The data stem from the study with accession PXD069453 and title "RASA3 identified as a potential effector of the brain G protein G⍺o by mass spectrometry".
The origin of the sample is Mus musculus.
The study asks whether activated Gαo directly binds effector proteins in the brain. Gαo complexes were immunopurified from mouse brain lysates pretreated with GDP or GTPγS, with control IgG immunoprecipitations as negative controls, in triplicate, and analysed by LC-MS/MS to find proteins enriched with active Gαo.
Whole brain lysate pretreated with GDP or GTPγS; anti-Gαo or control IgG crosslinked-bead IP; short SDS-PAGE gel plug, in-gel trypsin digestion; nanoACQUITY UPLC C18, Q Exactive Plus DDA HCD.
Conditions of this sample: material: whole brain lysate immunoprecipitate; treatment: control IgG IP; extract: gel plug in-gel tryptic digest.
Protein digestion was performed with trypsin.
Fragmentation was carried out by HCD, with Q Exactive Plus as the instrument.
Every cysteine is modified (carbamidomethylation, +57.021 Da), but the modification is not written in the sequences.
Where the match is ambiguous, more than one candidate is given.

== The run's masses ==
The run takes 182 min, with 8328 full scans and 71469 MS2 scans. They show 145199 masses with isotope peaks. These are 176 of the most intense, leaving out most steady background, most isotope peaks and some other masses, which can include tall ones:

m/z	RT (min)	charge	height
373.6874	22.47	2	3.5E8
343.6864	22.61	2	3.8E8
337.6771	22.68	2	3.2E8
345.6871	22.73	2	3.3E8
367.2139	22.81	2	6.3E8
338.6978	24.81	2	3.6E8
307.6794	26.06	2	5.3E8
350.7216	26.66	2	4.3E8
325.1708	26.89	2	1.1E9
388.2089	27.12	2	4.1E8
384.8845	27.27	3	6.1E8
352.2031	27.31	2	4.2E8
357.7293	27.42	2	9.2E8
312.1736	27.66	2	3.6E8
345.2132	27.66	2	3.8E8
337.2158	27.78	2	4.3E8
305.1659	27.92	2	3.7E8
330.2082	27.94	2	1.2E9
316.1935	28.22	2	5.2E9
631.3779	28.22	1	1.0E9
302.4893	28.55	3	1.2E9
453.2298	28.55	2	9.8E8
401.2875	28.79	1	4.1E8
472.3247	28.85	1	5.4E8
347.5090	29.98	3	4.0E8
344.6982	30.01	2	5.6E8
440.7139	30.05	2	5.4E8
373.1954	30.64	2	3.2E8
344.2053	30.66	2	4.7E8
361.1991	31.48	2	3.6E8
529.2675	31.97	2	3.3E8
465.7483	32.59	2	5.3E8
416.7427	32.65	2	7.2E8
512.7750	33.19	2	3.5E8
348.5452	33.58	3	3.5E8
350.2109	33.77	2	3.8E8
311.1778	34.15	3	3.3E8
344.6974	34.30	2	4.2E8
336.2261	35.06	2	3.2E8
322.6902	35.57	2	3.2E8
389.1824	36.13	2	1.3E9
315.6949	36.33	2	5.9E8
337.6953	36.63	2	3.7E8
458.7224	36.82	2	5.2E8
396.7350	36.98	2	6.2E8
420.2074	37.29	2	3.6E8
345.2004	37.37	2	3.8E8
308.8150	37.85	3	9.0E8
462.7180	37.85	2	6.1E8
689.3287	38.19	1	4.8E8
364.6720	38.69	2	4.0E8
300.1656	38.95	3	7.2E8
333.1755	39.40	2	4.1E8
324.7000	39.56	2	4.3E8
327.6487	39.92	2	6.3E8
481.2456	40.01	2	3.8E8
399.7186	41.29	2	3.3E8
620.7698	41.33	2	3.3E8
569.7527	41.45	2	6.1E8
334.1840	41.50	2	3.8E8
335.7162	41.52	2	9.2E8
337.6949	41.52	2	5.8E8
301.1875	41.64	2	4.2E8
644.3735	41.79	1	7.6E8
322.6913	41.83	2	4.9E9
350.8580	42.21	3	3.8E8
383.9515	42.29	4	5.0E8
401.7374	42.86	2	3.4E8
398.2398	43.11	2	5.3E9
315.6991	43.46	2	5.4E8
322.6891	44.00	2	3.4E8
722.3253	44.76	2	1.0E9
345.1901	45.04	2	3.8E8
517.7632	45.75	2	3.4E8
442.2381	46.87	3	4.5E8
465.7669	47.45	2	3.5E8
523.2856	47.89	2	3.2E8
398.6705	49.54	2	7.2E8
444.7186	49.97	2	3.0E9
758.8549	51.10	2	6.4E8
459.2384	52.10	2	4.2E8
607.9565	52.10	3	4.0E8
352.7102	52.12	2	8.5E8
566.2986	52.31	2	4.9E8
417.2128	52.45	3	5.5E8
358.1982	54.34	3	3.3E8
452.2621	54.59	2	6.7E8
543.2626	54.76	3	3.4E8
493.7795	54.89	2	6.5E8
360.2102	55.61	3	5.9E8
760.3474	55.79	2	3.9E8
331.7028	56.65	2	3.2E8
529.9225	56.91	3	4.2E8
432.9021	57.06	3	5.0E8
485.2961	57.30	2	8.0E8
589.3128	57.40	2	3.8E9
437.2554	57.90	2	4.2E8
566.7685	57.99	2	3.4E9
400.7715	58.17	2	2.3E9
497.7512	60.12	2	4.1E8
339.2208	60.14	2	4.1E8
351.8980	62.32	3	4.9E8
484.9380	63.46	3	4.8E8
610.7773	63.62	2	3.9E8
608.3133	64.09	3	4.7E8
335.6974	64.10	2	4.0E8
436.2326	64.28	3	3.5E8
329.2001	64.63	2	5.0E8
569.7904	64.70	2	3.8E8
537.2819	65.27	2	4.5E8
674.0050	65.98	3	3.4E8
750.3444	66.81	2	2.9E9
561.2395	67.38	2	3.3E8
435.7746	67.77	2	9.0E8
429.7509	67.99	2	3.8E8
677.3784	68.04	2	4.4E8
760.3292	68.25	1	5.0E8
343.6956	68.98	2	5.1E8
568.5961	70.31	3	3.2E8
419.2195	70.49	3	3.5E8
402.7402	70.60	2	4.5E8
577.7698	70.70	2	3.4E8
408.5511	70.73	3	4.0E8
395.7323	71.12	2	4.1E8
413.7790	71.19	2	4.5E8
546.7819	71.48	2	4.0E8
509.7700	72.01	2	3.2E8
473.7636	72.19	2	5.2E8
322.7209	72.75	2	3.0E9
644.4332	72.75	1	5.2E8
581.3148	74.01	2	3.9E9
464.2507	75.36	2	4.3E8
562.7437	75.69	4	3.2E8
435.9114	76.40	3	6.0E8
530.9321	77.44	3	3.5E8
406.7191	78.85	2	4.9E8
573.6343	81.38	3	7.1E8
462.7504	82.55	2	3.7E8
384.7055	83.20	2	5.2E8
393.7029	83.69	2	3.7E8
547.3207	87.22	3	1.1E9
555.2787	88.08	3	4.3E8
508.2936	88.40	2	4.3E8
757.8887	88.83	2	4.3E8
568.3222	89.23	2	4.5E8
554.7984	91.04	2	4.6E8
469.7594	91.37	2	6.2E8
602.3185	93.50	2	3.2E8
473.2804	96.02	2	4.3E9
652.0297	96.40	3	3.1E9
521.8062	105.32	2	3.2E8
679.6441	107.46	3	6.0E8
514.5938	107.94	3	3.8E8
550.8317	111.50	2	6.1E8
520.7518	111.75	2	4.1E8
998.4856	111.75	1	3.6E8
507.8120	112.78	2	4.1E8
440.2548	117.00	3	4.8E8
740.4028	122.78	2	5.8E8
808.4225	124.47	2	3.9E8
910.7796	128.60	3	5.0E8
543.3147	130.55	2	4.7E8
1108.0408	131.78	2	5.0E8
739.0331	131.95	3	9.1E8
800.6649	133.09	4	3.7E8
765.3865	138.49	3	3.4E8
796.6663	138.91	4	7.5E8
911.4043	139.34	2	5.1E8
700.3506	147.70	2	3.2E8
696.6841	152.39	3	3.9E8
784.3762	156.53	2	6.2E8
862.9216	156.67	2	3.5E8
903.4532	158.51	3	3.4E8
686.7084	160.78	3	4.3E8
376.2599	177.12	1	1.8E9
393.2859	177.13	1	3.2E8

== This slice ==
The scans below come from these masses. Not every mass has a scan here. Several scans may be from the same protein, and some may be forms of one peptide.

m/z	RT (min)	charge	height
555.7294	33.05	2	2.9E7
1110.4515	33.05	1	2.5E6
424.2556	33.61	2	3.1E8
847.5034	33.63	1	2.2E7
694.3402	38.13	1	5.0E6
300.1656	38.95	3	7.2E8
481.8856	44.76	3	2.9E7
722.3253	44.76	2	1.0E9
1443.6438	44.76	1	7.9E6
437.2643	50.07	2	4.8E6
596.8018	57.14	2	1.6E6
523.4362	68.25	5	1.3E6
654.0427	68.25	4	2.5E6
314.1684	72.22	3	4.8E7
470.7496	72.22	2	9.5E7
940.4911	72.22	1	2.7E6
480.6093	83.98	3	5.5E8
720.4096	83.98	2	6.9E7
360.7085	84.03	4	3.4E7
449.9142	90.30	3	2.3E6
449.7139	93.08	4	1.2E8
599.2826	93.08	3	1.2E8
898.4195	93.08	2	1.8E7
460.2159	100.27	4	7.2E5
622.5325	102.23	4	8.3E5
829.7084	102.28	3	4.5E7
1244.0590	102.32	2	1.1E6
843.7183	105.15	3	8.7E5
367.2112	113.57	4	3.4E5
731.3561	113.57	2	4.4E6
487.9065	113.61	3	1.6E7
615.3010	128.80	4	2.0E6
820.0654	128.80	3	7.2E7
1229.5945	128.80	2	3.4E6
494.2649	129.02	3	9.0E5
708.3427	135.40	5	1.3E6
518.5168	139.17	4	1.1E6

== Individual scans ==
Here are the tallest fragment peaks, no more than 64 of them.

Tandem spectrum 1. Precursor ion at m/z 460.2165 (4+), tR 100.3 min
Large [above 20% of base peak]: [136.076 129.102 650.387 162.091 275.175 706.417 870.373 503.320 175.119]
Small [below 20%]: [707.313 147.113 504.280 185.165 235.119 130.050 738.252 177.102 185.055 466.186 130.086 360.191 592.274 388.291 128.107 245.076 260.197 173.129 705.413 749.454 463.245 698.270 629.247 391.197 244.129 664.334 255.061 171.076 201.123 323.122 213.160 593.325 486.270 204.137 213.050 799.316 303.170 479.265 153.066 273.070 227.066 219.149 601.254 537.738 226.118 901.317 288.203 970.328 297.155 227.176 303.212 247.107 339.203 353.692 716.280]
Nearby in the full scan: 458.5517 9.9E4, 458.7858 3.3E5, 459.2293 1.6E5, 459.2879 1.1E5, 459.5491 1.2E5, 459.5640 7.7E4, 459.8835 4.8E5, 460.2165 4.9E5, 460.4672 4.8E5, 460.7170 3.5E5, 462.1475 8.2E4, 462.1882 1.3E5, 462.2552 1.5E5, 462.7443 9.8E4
Fragment assignments: y1-18 (129.102); a1 (130.050); y1-17 (130.086); imm Y (136.076); y1 (147.113); a2 (245.076); b2-18 (255.061); y2 (260.197); b2 (273.070); y3 (388.291); FDK internal (391.197); PHAC internal (466.186); y4 (503.320); FDKL internal (504.280); PHACY internal (629.247); y5 (650.387); PHACYS internal (716.280); b6 (738.252); y6 (749.454); b7 (901.317); b8-18 (970.328)
Putative peptide: (ac)-DDPHACYSTVFDKLK
Probability correct: 80%
Lower-ranked matches: something unlisted (prob. 20%)

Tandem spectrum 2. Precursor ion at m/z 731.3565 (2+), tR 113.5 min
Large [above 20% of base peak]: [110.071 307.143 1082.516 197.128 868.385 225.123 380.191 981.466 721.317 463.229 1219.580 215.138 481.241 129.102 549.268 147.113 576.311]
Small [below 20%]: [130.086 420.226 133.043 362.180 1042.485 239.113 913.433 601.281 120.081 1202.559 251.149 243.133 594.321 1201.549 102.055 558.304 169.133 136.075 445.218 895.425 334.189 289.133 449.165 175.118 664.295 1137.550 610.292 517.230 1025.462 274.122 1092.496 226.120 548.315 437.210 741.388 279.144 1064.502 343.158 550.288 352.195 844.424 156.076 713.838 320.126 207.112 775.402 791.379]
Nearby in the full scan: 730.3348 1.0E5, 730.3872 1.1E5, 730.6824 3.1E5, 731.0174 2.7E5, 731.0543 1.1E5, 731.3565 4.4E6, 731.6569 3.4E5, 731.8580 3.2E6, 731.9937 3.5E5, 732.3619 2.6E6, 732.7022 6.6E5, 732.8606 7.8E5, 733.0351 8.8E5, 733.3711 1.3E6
Fragment assignments: a1 (102.055); imm H (110.071); imm F (120.081); y1-18 (129.102); y1-17 (130.086); imm C(cam) (133.043); y1 (147.113); a2 (215.138); b2-18 (225.123); HT internal (239.113); b2 (243.133); LH internal (251.149); LC internal (274.122); y2-18 (289.133); y2 (307.143); FGD internal (320.126); a3 (352.195); b3-18 (362.180); b3 (380.191); y3 (420.226); FGDE internal (449.165); b4-18 (463.229); b4 (481.241); y4 (549.268); b5-18 (576.311); b5 (594.321); y10-18^2 (601.281); y10^2 (610.292); y5 (664.295); y6 (721.317); b6 (741.388); y7 (868.385); b8-18 (895.425); b8 (913.433); y8 (981.466); b9 (1042.485); y9-18 (1064.502); y9 (1082.516); b10-18 (1137.550); y10 (1219.580)
Putative peptide: (ac)-SLHTLFGDELCK
Probability correct: 90%

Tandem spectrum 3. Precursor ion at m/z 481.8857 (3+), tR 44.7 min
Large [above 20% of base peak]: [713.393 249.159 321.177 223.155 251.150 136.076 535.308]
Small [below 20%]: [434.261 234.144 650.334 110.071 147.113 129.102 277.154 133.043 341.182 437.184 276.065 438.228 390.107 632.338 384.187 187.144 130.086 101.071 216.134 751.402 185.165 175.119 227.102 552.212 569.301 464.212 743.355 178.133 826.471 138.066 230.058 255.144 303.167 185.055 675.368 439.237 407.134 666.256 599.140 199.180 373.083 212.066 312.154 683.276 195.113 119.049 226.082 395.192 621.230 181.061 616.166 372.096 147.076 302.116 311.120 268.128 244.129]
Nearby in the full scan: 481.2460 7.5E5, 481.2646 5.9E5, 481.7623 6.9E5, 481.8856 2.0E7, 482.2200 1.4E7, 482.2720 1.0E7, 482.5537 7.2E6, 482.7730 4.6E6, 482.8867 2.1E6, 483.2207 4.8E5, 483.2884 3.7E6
Fragment assignments: imm Q (101.071); y1-18 (129.102); y1-17 (130.086); imm C(cam) (133.043); imm Y (136.076); y1 (147.113); y2-18 (216.134); y2 (234.144); a2 (249.159); CD internal (276.065); b2 (277.154); y3-18 (303.167); y3 (321.177); CDN internal (390.107); y4 (434.261); b3 (437.184); y5 (535.308); b4 (552.212); y6 (650.334); b5 (666.256)
Putative peptide: YICDNQDTISSK
Probability correct: 99%

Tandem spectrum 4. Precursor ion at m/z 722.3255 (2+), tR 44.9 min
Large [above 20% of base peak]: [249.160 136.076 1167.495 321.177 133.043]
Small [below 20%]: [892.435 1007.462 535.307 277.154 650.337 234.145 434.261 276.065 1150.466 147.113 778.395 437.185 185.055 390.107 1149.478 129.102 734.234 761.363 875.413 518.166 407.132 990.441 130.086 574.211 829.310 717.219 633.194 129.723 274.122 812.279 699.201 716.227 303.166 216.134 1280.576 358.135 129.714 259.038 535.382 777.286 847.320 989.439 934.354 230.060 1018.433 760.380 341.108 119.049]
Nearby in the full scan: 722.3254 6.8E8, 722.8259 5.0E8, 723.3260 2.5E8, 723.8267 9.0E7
Same neutral mass as scan 3, at another charge and at about the same time. Recurring here: scan 3's b2, b3, y1, y2, y3, y4, y5 and y6.
Fragment assignments: y1-18 (129.102); y1-17 (130.086); imm C(cam) (133.043); imm Y (136.076); y1 (147.113); y2-18 (216.134); y2 (234.145); a2 (249.160); IC internal (274.122); CD internal (276.065); b2 (277.154); y3-18 (303.166); y3 (321.177); DNQ internal (358.135); CDN internal (390.107); y4 (434.261); b3 (437.185); CDNQ internal (518.166); y5 (535.307); y6 (650.337); y7-18 (760.380); y7-17 (761.363); b6-17 (777.286); y7 (778.395); y8-17 (875.413); y8 (892.435); y9-17 (990.441); y9 (1007.462); y10-18 (1149.478); y10-17 (1150.466); y10 (1167.495); y11 (1280.576)
Putative peptide: YICDNQDTISSK
Probability correct: 99%

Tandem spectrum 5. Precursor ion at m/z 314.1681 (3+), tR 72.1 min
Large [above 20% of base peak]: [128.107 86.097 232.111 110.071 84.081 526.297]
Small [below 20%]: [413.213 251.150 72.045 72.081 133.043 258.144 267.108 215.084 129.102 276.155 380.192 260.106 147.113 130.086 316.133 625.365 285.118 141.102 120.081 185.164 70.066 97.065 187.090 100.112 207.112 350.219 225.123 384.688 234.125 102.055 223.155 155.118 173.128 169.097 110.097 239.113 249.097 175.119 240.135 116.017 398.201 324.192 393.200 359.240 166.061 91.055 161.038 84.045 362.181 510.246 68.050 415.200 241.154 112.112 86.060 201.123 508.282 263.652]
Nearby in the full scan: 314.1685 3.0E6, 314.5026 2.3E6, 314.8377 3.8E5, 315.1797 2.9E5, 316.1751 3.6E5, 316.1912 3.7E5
Fragment assignments: imm V (72.081); imm E-18 (84.045); imm K-17 (84.081); imm L/I (86.097); imm E (102.055); imm H (110.071); a1 (128.107); y1-18 (129.102); y1-17 (130.086); imm C(cam) (133.043); y1 (147.113); y3^2 (207.112); LH-28 internal (223.155); CV-28 internal (232.111); HE-28 internal (239.113); HE-18 internal (249.097); LH internal (251.150); y2-18 (258.144); CV internal (260.106); y4^2 (263.652); HE internal (267.108); y2 (276.155); b2 (316.133); VLH internal (350.219); LHE-18 internal (362.181); LHE internal (380.192); y6-17^2 (384.688); y6^2 (393.200); y3 (413.213); b3 (415.200); y4-18 (508.282); CVLH internal (510.246); y4 (526.297); y5 (625.365)
Putative peptide: (ac)-LCVLHEK
Probability correct: 90%

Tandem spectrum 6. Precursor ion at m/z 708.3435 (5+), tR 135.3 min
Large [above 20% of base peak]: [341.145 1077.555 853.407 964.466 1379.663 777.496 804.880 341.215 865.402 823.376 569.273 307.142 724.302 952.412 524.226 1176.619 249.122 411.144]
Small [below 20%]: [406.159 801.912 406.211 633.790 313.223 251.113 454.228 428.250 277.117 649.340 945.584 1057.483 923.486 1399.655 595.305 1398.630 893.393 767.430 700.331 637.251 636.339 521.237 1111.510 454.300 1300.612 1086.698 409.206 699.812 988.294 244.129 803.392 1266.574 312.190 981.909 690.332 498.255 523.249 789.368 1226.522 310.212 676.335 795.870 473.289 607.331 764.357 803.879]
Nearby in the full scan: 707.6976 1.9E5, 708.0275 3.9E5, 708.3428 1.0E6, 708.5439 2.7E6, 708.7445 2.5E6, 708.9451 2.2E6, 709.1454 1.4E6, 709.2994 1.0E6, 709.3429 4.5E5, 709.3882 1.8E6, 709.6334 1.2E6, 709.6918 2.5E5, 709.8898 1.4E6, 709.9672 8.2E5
Fragment assignments: KD internal (244.129); b2 (251.113); y2 (307.142); PLT internal (312.190); PEN internal (341.145); y3 (406.211); b3 (411.144); KDAI internal (428.250); IPEN internal (454.228); PLTAD internal (498.255); y4 (521.237); b4 (524.226); y15^3 (569.273); PPLTAD internal (595.305); b11^2 (633.790); y5 (649.340); b18^3 (676.335); b12^2 (690.332); y12^2 (699.812); b6 (724.302); y6 (764.357); y14-18^2 (795.870); y14^2 (804.880); b7 (823.376); y15^2 (853.407); y7 (893.393); b8 (952.412); y9 (1111.510); y10 (1226.522); b11 (1266.574); b12 (1379.663); y12 (1398.630)
Putative peptide: (+26)-SHCIAEVEKDAIPENLPPLTADFAEDKDVCK
Probability correct: 75%
Lower-ranked matches: something unlisted (prob. 25%)

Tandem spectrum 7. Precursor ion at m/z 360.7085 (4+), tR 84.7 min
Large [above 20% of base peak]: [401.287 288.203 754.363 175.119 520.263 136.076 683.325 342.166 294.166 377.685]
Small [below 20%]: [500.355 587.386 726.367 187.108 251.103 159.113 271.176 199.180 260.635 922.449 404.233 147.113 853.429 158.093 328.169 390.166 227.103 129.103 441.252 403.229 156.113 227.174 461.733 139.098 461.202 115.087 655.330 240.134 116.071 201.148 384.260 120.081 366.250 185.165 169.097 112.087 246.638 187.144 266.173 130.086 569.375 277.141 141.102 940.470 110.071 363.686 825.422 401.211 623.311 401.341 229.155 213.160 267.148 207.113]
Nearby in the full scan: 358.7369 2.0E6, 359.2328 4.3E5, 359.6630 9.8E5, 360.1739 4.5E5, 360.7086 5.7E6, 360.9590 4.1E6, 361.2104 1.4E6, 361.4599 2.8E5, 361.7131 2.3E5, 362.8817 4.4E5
Fragment assignments: imm H (110.071); imm R-17 (112.087); imm Y (136.076); y1-17 (158.093); y1 (175.119); VL-28 internal (185.165); b3-18^2 (187.108); LL-28 internal (199.180); y3^2 (201.148); VL internal (213.160); PE internal (227.103); LL internal (227.174); b4^2 (260.635); a2 (266.173); y2-17 (271.176); b2-17 (277.141); y2 (288.203); b2 (294.166); b5^2 (342.166); b6^2 (377.685); y3-17 (384.260); PEY internal (390.166); y3 (401.287); PEYA internal (461.202); b8-18^2 (461.733); y4 (500.355); b4 (520.263); y5-18 (569.375); y5 (587.386); a5 (655.330); b5 (683.325); a6 (726.367); b6 (754.363); b7 (853.429); b8-18 (922.449); b8 (940.470)
Putative peptide: RHPEYAVSVLLR
Probability correct: 99%

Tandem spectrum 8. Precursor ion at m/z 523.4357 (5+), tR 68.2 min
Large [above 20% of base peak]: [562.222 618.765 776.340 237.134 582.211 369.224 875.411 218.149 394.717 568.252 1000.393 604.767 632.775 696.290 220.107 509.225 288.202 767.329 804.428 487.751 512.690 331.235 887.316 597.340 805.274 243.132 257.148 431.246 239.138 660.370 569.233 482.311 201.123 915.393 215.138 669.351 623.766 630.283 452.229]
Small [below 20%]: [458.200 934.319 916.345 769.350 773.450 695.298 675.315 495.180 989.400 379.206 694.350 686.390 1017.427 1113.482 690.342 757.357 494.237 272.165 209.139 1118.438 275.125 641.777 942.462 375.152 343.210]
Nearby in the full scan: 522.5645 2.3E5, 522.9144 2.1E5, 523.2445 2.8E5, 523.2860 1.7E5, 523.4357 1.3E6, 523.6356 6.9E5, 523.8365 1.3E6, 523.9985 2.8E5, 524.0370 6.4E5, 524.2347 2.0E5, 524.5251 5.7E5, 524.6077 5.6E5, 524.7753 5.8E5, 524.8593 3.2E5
Fragment assignments: nothing assigned
Putative peptide: no peptide assigned

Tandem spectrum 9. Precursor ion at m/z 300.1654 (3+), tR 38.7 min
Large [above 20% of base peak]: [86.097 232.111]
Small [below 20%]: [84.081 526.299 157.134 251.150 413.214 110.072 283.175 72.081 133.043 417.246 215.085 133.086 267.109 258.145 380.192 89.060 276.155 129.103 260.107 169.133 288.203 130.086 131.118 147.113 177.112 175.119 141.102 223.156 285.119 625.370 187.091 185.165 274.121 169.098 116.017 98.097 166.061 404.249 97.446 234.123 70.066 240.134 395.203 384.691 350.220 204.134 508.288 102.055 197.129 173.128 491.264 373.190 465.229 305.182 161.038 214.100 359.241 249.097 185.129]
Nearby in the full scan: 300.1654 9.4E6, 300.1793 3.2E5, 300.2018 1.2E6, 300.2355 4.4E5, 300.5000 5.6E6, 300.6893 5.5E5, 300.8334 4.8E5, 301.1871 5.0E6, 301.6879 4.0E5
Compared with scan 5, the neutral mass is about 42.01 Da lighter. Recurring here: scan 5's y1, y2, y3, y4 and y5. Moved by the same mass: that scan's b2 to 274.121, b3 to 373.190.
Fragment assignments: imm V (72.081); imm K-17 (84.081); imm L/I (86.097); imm E (102.055); imm H (110.072); y1-18 (129.103); y1-17 (130.086); imm C(cam) (133.043); y1 (147.113); LH-28 internal (223.156); CV-28 internal (232.111); HE-18 internal (249.097); LH internal (251.150); y2-18 (258.145); CV internal (260.107); HE internal (267.109); b2 (274.121); y2 (276.155); VLH internal (350.220); b3 (373.190); LHE internal (380.192); y6-17^2 (384.691); y3-18 (395.203); y3 (413.214); y4-18 (508.288); y4 (526.299); y5 (625.370)
Putative peptide: LCVLHEK
Probability correct: 65%
Lower-ranked matches: VCLLHEK (prob. 35%)

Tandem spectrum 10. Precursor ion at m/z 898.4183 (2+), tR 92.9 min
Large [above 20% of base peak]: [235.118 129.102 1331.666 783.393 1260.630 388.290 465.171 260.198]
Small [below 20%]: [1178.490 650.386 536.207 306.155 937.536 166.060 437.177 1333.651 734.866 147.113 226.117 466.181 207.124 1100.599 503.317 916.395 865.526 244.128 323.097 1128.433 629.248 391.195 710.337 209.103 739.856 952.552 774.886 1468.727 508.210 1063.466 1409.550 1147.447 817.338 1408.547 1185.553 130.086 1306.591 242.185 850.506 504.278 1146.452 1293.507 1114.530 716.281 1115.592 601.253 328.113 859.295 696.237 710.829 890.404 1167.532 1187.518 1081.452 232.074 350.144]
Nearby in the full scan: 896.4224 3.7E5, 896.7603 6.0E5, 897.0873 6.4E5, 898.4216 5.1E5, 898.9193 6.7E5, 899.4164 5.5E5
Fragment assignments: y1-18 (129.102); y1-17 (130.086); y1 (147.113); PH-28 internal (207.124); HA internal (209.103); AC internal (232.074); PH internal (235.118); y2-18 (242.185); DK internal (244.128); y2 (260.198); PHA internal (306.155); b3 (328.113); DPH internal (350.144); y3 (388.290); FDK internal (391.195); a4 (437.177); b4 (465.171); y4 (503.317); FDKL internal (504.278); b5 (536.207); PHACY internal (629.248); y5 (650.386); b6 (696.237); PHACYS internal (716.281); y12^2 (734.866); y13-17^2 (774.886); y13^2 (783.393); y7 (850.506); b7 (859.295); y8 (937.536); y9 (1100.599); b10-18 (1128.433); b10 (1146.452); y10 (1260.630); b11 (1293.507); y11 (1331.666); b12 (1408.547); b12+i (1409.550); y12 (1468.727)
Putative peptide: DDPHACYSTVFDKLK
Probability correct: 99%

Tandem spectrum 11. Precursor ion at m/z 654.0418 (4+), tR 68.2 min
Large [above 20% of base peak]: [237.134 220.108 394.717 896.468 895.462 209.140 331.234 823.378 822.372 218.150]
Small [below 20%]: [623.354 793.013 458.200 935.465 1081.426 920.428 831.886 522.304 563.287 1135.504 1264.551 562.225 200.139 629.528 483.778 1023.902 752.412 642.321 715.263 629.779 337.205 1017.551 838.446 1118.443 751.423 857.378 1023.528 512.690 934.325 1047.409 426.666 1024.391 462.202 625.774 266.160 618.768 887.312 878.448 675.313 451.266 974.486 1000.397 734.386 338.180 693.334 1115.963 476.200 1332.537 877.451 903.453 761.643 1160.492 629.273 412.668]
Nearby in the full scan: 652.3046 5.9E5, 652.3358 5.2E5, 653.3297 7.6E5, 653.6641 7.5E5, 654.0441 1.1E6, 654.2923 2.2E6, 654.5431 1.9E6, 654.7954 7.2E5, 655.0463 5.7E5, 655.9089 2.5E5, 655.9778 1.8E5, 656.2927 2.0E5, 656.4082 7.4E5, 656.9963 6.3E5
Fragment assignments: nothing assigned
Putative peptide: unassigned

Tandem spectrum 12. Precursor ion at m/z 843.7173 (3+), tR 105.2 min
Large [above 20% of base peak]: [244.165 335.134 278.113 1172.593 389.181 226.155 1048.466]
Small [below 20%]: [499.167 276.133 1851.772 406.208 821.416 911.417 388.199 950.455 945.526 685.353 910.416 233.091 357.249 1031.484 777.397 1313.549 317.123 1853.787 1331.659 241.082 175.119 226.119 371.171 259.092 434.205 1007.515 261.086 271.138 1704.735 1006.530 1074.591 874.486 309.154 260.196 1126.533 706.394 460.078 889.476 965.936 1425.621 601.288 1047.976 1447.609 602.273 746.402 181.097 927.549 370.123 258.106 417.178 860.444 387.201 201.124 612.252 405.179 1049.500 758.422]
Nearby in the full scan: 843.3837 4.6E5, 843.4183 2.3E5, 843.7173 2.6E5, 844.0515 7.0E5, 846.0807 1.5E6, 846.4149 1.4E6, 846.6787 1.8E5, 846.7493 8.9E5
Fragment assignments: nothing assigned
Putative peptide: no reliable match

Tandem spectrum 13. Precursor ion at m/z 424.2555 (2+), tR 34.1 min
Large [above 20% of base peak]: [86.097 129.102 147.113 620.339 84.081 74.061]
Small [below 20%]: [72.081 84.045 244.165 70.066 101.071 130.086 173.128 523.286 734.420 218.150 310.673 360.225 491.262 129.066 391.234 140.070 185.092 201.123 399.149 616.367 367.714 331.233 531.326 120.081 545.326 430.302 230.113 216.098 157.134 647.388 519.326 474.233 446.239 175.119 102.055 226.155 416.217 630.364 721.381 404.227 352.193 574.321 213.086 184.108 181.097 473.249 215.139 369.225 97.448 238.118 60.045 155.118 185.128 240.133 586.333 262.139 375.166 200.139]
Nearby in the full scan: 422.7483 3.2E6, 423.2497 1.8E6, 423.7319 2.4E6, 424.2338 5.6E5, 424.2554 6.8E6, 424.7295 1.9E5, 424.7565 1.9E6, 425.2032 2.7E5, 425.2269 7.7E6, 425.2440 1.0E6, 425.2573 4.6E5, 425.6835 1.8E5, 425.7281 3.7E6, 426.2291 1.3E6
Fragment assignments: imm S (60.045); imm P (70.066); imm Q-17 (84.045); imm K-17 (84.081); imm L/I (86.097); imm Q (101.071); imm F (120.081); y1-18 (129.102); y1-17 (130.086); y1 (147.113); a2 (173.128); b2 (201.123); y2-18 (226.155); y2 (244.165); y6^2 (367.714); y3 (391.234); QKF internal (404.227); SQKF internal (491.262); y4 (519.326); b5-18 (586.333); y5-17 (630.364); y5 (647.388); y6 (734.420)
Putative peptide: LSQKFPK
Probability correct: 99%

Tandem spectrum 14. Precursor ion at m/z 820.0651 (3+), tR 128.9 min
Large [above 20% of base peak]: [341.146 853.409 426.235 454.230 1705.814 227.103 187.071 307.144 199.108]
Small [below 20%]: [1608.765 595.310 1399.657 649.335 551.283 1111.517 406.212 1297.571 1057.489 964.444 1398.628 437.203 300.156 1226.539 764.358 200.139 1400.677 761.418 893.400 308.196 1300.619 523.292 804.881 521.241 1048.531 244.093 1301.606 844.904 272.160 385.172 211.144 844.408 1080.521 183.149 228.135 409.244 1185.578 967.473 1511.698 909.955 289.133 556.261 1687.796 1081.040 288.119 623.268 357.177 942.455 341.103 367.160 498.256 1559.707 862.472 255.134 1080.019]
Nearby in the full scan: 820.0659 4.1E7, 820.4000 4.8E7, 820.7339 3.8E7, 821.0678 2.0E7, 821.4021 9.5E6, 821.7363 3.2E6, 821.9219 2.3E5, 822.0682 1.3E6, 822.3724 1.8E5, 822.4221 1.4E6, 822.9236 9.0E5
Fragment assignments: IP-28 internal (183.149); b2 (187.071); PE-28 internal (199.108); NL-28 internal (200.139); IP internal (211.144); PE internal (227.103); NL internal (228.135); EN internal (244.093); a3 (272.160); TAD internal (288.119); y2-18 (289.133); b3 (300.156); y2 (307.144); LPP internal (308.196); PEN internal (341.146); ENL internal (357.177); y3 (406.212); PPLT internal (409.244); IPEN internal (454.230); PLTAD internal (498.256); y4 (521.241); PENLP internal (551.283); y9^2 (556.261); PPLTAD internal (595.310); b6-17 (623.268); y5 (649.335); y6 (764.358); y14^2 (804.881); y15-18^2 (844.408); y15-17^2 (844.904); y15^2 (853.409); y7 (893.400); y16^2 (909.955); y8 (964.444); y19^2 (1080.019); y19^2+i (1080.521); y9 (1111.517); y10 (1226.539); y11 (1297.571); y12 (1398.628); y13 (1511.698); y14 (1608.765); y15-18 (1687.796); y15 (1705.814)
Putative peptide: DAIPENLPPLTADFAEDKDVCK
Probability correct: 99%

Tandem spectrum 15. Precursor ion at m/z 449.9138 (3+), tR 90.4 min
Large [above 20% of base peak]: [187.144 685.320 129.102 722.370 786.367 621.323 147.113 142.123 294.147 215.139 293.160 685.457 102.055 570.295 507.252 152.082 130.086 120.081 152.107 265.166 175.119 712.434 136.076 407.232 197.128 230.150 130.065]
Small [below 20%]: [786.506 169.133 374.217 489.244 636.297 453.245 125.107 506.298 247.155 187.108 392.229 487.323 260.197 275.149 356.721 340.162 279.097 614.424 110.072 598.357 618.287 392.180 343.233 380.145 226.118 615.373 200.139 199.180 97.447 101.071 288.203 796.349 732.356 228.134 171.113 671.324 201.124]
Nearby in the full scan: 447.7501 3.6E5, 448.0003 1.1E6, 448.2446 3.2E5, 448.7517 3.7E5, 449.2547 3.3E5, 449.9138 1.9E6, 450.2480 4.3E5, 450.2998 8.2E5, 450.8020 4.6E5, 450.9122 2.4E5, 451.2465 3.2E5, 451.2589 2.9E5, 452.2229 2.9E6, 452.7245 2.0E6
Fragment assignments: imm Q (101.071); imm E (102.055); imm H (110.072); y1-18 (129.102); y1-17 (130.086); y1 (147.113); a1 (152.082); y3^2 (187.144); y2 (260.197); a2 (265.166); b2-18 (275.149); b2 (293.160); PQN internal (340.162); y6^2 (356.721); b3-18 (374.217); b3 (392.229); PQNL internal (453.245); y4 (487.323); b4-18 (489.244); b4 (507.252); y5-17 (598.357); b5-18 (618.287); b5 (636.297); y6 (712.434)
Putative peptide: (ac)-HLVDEPQNLIK
Probability correct: 75%
Lower-ranked matches: something unlisted (prob. 25%)

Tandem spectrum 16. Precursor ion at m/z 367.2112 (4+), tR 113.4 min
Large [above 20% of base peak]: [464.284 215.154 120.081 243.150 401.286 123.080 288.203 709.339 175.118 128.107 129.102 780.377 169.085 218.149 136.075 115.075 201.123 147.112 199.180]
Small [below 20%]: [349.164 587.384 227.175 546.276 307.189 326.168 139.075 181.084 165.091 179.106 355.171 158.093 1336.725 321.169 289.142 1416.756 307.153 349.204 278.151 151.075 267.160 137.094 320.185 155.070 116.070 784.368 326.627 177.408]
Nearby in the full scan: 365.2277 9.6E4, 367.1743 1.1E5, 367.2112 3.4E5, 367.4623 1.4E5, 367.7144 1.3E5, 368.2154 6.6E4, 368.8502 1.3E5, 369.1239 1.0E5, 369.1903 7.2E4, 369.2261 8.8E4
Relative to scan 7, the neutral mass is about 26.01 Da heavier. Recurring here: scan 7's y1, y2, y3 and y5. Shifted by that mass, divided by the ion's charge: scan 7's b2 to 320.185, b4 to 546.276, b5 to 709.339, b5^2 to 355.171, b6 to 780.377.
Fragment assignments: imm Y (136.075); y1-17 (158.093); y1 (175.118); y2 (288.203); b2 (320.185); b5^2 (355.171); y3 (401.286); b4 (546.276); y5 (587.384); b5 (709.339); b6 (780.377)
Putative peptide: (+26)-RHPEYAVSVLLR
Probability correct: 90%

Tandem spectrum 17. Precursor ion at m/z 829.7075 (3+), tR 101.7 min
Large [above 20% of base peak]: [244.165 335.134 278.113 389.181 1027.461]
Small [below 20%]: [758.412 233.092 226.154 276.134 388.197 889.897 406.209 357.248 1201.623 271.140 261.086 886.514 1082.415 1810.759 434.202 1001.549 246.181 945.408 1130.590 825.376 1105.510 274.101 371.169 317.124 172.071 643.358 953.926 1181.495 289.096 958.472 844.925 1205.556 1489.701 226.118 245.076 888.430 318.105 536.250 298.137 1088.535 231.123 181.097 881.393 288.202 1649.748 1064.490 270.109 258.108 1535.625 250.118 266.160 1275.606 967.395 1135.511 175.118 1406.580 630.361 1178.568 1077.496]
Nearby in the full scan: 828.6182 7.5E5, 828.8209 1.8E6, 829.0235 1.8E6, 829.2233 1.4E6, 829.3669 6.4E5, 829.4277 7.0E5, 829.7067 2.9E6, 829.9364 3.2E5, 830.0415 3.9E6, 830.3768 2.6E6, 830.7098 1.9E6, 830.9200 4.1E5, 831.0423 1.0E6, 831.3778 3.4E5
Fragment assignments: NG internal (172.071); y2-18 (226.154); y2 (244.165); ED internal (245.076); a2 (250.118); QE internal (258.108); b2-17 (261.086); NGV internal (271.140); FQ internal (276.134); b2 (278.113); CQ internal (289.096); b3-18 (317.124); b3-17 (318.105); b3 (335.134); y3 (357.248); a4 (406.209); b4 (434.202); y5 (630.361); y7 (758.412); y14^2 (825.376); y15-17^2 (881.393); y8 (886.514); y15^2 (889.897); y16-17^2 (945.408); y16^2 (953.926); y9 (1001.549); y17^2 (1027.461); y19^2 (1105.510); y10 (1130.590); y11 (1201.623); y13 (1489.701); y14 (1649.748)
Putative peptide: YNGVFQECCQAEDKGACLLPK
Probability correct: 99%

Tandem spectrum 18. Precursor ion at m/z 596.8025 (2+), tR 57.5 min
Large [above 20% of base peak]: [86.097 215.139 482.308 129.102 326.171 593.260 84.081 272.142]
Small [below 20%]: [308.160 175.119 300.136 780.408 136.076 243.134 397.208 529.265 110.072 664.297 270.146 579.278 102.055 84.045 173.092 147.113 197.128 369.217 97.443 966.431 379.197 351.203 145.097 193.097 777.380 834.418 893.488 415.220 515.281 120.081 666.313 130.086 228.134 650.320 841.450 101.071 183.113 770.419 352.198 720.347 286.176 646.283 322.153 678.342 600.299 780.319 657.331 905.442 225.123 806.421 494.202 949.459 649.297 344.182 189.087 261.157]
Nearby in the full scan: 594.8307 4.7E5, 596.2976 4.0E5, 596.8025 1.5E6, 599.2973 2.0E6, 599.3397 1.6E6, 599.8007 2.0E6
Fragment assignments: imm Q-17 (84.045); imm L/I (86.097); imm Q (101.071); y1 (175.119); b2 (189.087); b3-18 (270.146); y2 (322.153); y4 (494.202); y5 (593.260); y6-64 (657.331); y7-64 (770.419); y7 (834.418); y8-64 (841.450); y8 (905.442)
Putative peptide: STVALQVGDM(ox)R
Probability correct: 99%

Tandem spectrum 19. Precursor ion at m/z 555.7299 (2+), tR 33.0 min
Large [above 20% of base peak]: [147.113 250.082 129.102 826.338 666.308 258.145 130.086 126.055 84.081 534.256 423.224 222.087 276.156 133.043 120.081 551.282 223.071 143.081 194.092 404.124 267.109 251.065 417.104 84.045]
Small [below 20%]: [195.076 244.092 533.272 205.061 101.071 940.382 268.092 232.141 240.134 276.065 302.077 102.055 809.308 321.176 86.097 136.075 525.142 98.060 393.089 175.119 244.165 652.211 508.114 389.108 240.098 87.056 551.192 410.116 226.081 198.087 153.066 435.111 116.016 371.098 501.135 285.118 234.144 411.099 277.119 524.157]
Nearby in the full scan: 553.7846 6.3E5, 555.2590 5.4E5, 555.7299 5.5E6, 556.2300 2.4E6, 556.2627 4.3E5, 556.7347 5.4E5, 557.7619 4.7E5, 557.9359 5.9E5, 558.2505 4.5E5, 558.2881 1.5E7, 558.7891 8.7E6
Fragment assignments: imm E-18 (84.045); imm K-17 (84.081); imm N (87.056); imm Q (101.071); imm E (102.055); imm F (120.081); y1-18 (129.102); y1-17 (130.086); imm C(cam) (133.043); a1 (143.081); y1 (147.113); DQ internal (244.092); y2-18 (258.145); b2-18 (267.109); b2-17 (268.092); CD internal (276.065); y2 (276.156); FE internal (277.119); b2 (285.118); CDQ internal (404.124); y3 (423.224); y4-18 (533.272); y4-17 (534.256); CDQF internal (551.192); y4 (551.282); y5 (666.308); y6-17 (809.308); y6 (826.338); y7 (940.382)
Putative peptide: (ac)-QNCDQFEK
Probability correct: 90%

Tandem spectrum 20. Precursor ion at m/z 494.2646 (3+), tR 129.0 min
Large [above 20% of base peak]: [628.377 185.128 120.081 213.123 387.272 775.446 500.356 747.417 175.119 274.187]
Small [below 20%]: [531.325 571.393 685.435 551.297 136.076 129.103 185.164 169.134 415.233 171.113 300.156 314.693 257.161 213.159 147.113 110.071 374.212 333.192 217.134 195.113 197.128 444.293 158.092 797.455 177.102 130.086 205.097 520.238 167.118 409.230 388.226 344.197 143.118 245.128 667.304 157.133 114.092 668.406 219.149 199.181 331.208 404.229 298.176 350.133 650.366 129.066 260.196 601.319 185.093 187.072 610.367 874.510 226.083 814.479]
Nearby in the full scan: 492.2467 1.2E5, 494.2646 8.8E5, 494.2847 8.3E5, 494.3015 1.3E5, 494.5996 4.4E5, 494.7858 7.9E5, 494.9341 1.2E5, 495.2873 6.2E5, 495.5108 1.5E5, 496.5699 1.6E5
Fragment assignments: imm F (120.081); imm Y (136.076); a2 (143.118); y1-17 (158.092); b2 (171.113); y1 (175.119); y2-17 (257.161); y2 (274.187); b3 (300.156); GEY internal (350.133); y3 (387.272); y4 (500.356); b5 (520.238); y5 (571.393); b6 (667.304); y6-17 (668.406); y6 (685.435); y7-17 (797.455); y7 (814.479)
Putative peptide: LGEYGFQ(deam)NAILVR
Probability correct: 50%
Lower-ranked matches: LGEYGFQ(deam)NALIVR (prob. 50%)

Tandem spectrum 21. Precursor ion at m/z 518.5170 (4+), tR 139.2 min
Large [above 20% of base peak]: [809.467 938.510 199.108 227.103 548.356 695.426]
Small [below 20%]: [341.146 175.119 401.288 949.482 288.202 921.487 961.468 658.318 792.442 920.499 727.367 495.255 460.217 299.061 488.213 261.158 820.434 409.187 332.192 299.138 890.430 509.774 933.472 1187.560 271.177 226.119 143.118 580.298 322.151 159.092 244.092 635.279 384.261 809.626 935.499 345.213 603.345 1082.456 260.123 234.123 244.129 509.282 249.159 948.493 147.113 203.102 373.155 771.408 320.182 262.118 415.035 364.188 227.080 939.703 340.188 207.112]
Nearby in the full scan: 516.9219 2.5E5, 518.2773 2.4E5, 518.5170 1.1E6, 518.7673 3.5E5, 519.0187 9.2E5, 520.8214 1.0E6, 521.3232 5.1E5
Fragment assignments: y1 (147.113); y2-17 (244.129); y2 (261.158); b2 (320.182); y3 (332.192); b5^2 (364.188); y4 (495.255); b4 (580.298); y5 (658.318); b5 (727.367); y6 (771.408); b6 (890.430); a7 (933.472); b7 (961.468); b9 (1187.560)
Putative peptide: (+26)-RHPYFYAPELLYYANK
Probability correct: 40%
Lower-ranked matches: something unlisted (prob. 60%)

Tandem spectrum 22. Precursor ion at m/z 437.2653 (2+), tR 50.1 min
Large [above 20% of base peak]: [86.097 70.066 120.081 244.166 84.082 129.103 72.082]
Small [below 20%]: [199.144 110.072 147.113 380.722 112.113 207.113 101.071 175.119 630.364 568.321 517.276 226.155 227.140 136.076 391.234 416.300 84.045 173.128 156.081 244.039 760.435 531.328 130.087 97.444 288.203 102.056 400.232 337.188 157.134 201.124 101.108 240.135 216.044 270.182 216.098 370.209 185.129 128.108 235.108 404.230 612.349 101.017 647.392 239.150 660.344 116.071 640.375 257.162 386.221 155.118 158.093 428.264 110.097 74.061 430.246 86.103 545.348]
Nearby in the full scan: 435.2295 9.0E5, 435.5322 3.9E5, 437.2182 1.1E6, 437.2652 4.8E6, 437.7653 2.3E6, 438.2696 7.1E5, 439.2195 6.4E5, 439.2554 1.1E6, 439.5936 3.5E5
Fragment assignments: nothing assigned
Putative peptide: unknown

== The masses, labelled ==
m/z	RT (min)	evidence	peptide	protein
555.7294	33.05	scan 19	(ac)-QNCDQFEK	ALB of Bos taurus, a contaminant
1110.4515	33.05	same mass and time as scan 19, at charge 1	(ac)-QNCDQFEK	ALB of Bos taurus, a contaminant
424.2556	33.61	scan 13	LSQKFPK	ALB of Bos taurus, a contaminant
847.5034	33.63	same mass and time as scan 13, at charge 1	LSQKFPK	ALB of Bos taurus, a contaminant
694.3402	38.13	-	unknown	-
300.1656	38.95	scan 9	LCVLHEK (uncertain)	ALB of Bos taurus, a contaminant, if the peptide is right
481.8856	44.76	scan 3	YICDNQDTISSK	ALB of Bos taurus, a contaminant
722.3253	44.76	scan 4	YICDNQDTISSK	ALB of Bos taurus, a contaminant
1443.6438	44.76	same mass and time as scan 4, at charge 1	YICDNQDTISSK	ALB of Bos taurus, a contaminant
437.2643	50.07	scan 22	unknown	-
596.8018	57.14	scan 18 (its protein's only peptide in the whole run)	STVALQVGDM(ox)R	Nicn1 (rests on one peptide)
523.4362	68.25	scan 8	unknown	-
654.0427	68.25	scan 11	unknown	-
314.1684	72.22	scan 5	(ac)-LCVLHEK	ALB of Bos taurus, a contaminant
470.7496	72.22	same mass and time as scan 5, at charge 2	(ac)-LCVLHEK	ALB of Bos taurus, a contaminant
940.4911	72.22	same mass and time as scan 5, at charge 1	(ac)-LCVLHEK	ALB of Bos taurus, a contaminant
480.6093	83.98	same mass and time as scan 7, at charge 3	RHPEYAVSVLLR	ALB of Bos taurus, a contaminant
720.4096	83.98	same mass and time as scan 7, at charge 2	RHPEYAVSVLLR	ALB of Bos taurus, a contaminant
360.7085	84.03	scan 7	RHPEYAVSVLLR	ALB of Bos taurus, a contaminant
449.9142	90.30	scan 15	(ac)-HLVDEPQNLIK (uncertain)	ALB of Bos taurus, a contaminant, if the peptide is right
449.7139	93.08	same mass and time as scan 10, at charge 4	DDPHACYSTVFDKLK	ALB of Bos taurus, a contaminant
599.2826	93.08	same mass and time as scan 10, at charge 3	DDPHACYSTVFDKLK	ALB of Bos taurus, a contaminant
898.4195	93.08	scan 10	DDPHACYSTVFDKLK	ALB of Bos taurus, a contaminant
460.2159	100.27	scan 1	(ac)-DDPHACYSTVFDKLK (uncertain)	ALB of Bos taurus, a contaminant, if the peptide is right
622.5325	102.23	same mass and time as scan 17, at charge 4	YNGVFQECCQAEDKGACLLPK	ALB of Bos taurus, a contaminant
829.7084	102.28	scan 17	YNGVFQECCQAEDKGACLLPK	ALB of Bos taurus, a contaminant
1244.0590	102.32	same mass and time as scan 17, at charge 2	YNGVFQECCQAEDKGACLLPK	ALB of Bos taurus, a contaminant
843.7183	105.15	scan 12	unknown	-
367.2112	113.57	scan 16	(+26)-RHPEYAVSVLLR	ALB of Bos taurus, a contaminant
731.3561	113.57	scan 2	(ac)-SLHTLFGDELCK	ALB of Bos taurus, a contaminant
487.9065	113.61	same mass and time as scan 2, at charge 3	(ac)-SLHTLFGDELCK	ALB of Bos taurus, a contaminant
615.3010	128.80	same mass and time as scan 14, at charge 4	DAIPENLPPLTADFAEDKDVCK	ALB of Bos taurus, a contaminant
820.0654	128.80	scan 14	DAIPENLPPLTADFAEDKDVCK	ALB of Bos taurus, a contaminant
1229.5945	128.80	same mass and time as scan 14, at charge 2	DAIPENLPPLTADFAEDKDVCK	ALB of Bos taurus, a contaminant
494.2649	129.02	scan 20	LGEYGFQ(deam)NAILVR (I or L uncertain)	ALB of Bos taurus, a contaminant
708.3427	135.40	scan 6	(+26)-SHCIAEVEKDAIPENLPPLTADFAEDKDVCK (uncertain)	ALB of Bos taurus, a contaminant, if the peptide is right
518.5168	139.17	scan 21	(+26)-RHPYFYAPELLYYANK (only a guess)	ALB of Bos taurus, a contaminant, if the peptide is right

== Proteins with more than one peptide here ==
- Scans 2, 3, 4, 5, 7, 10, 13, 14, 16, 17, 19 and 20: 10 peptides of Albumin (ALB, P02769, Bos taurus), a common contaminant. These scans cover residues 89-100, 184-204, 242-248, 286-297, 319-340, 360-371, 387-401, 413-433 and 483-489 of its 607 residues. Scans 1, 6, 9, 15 and 21 may belong here too.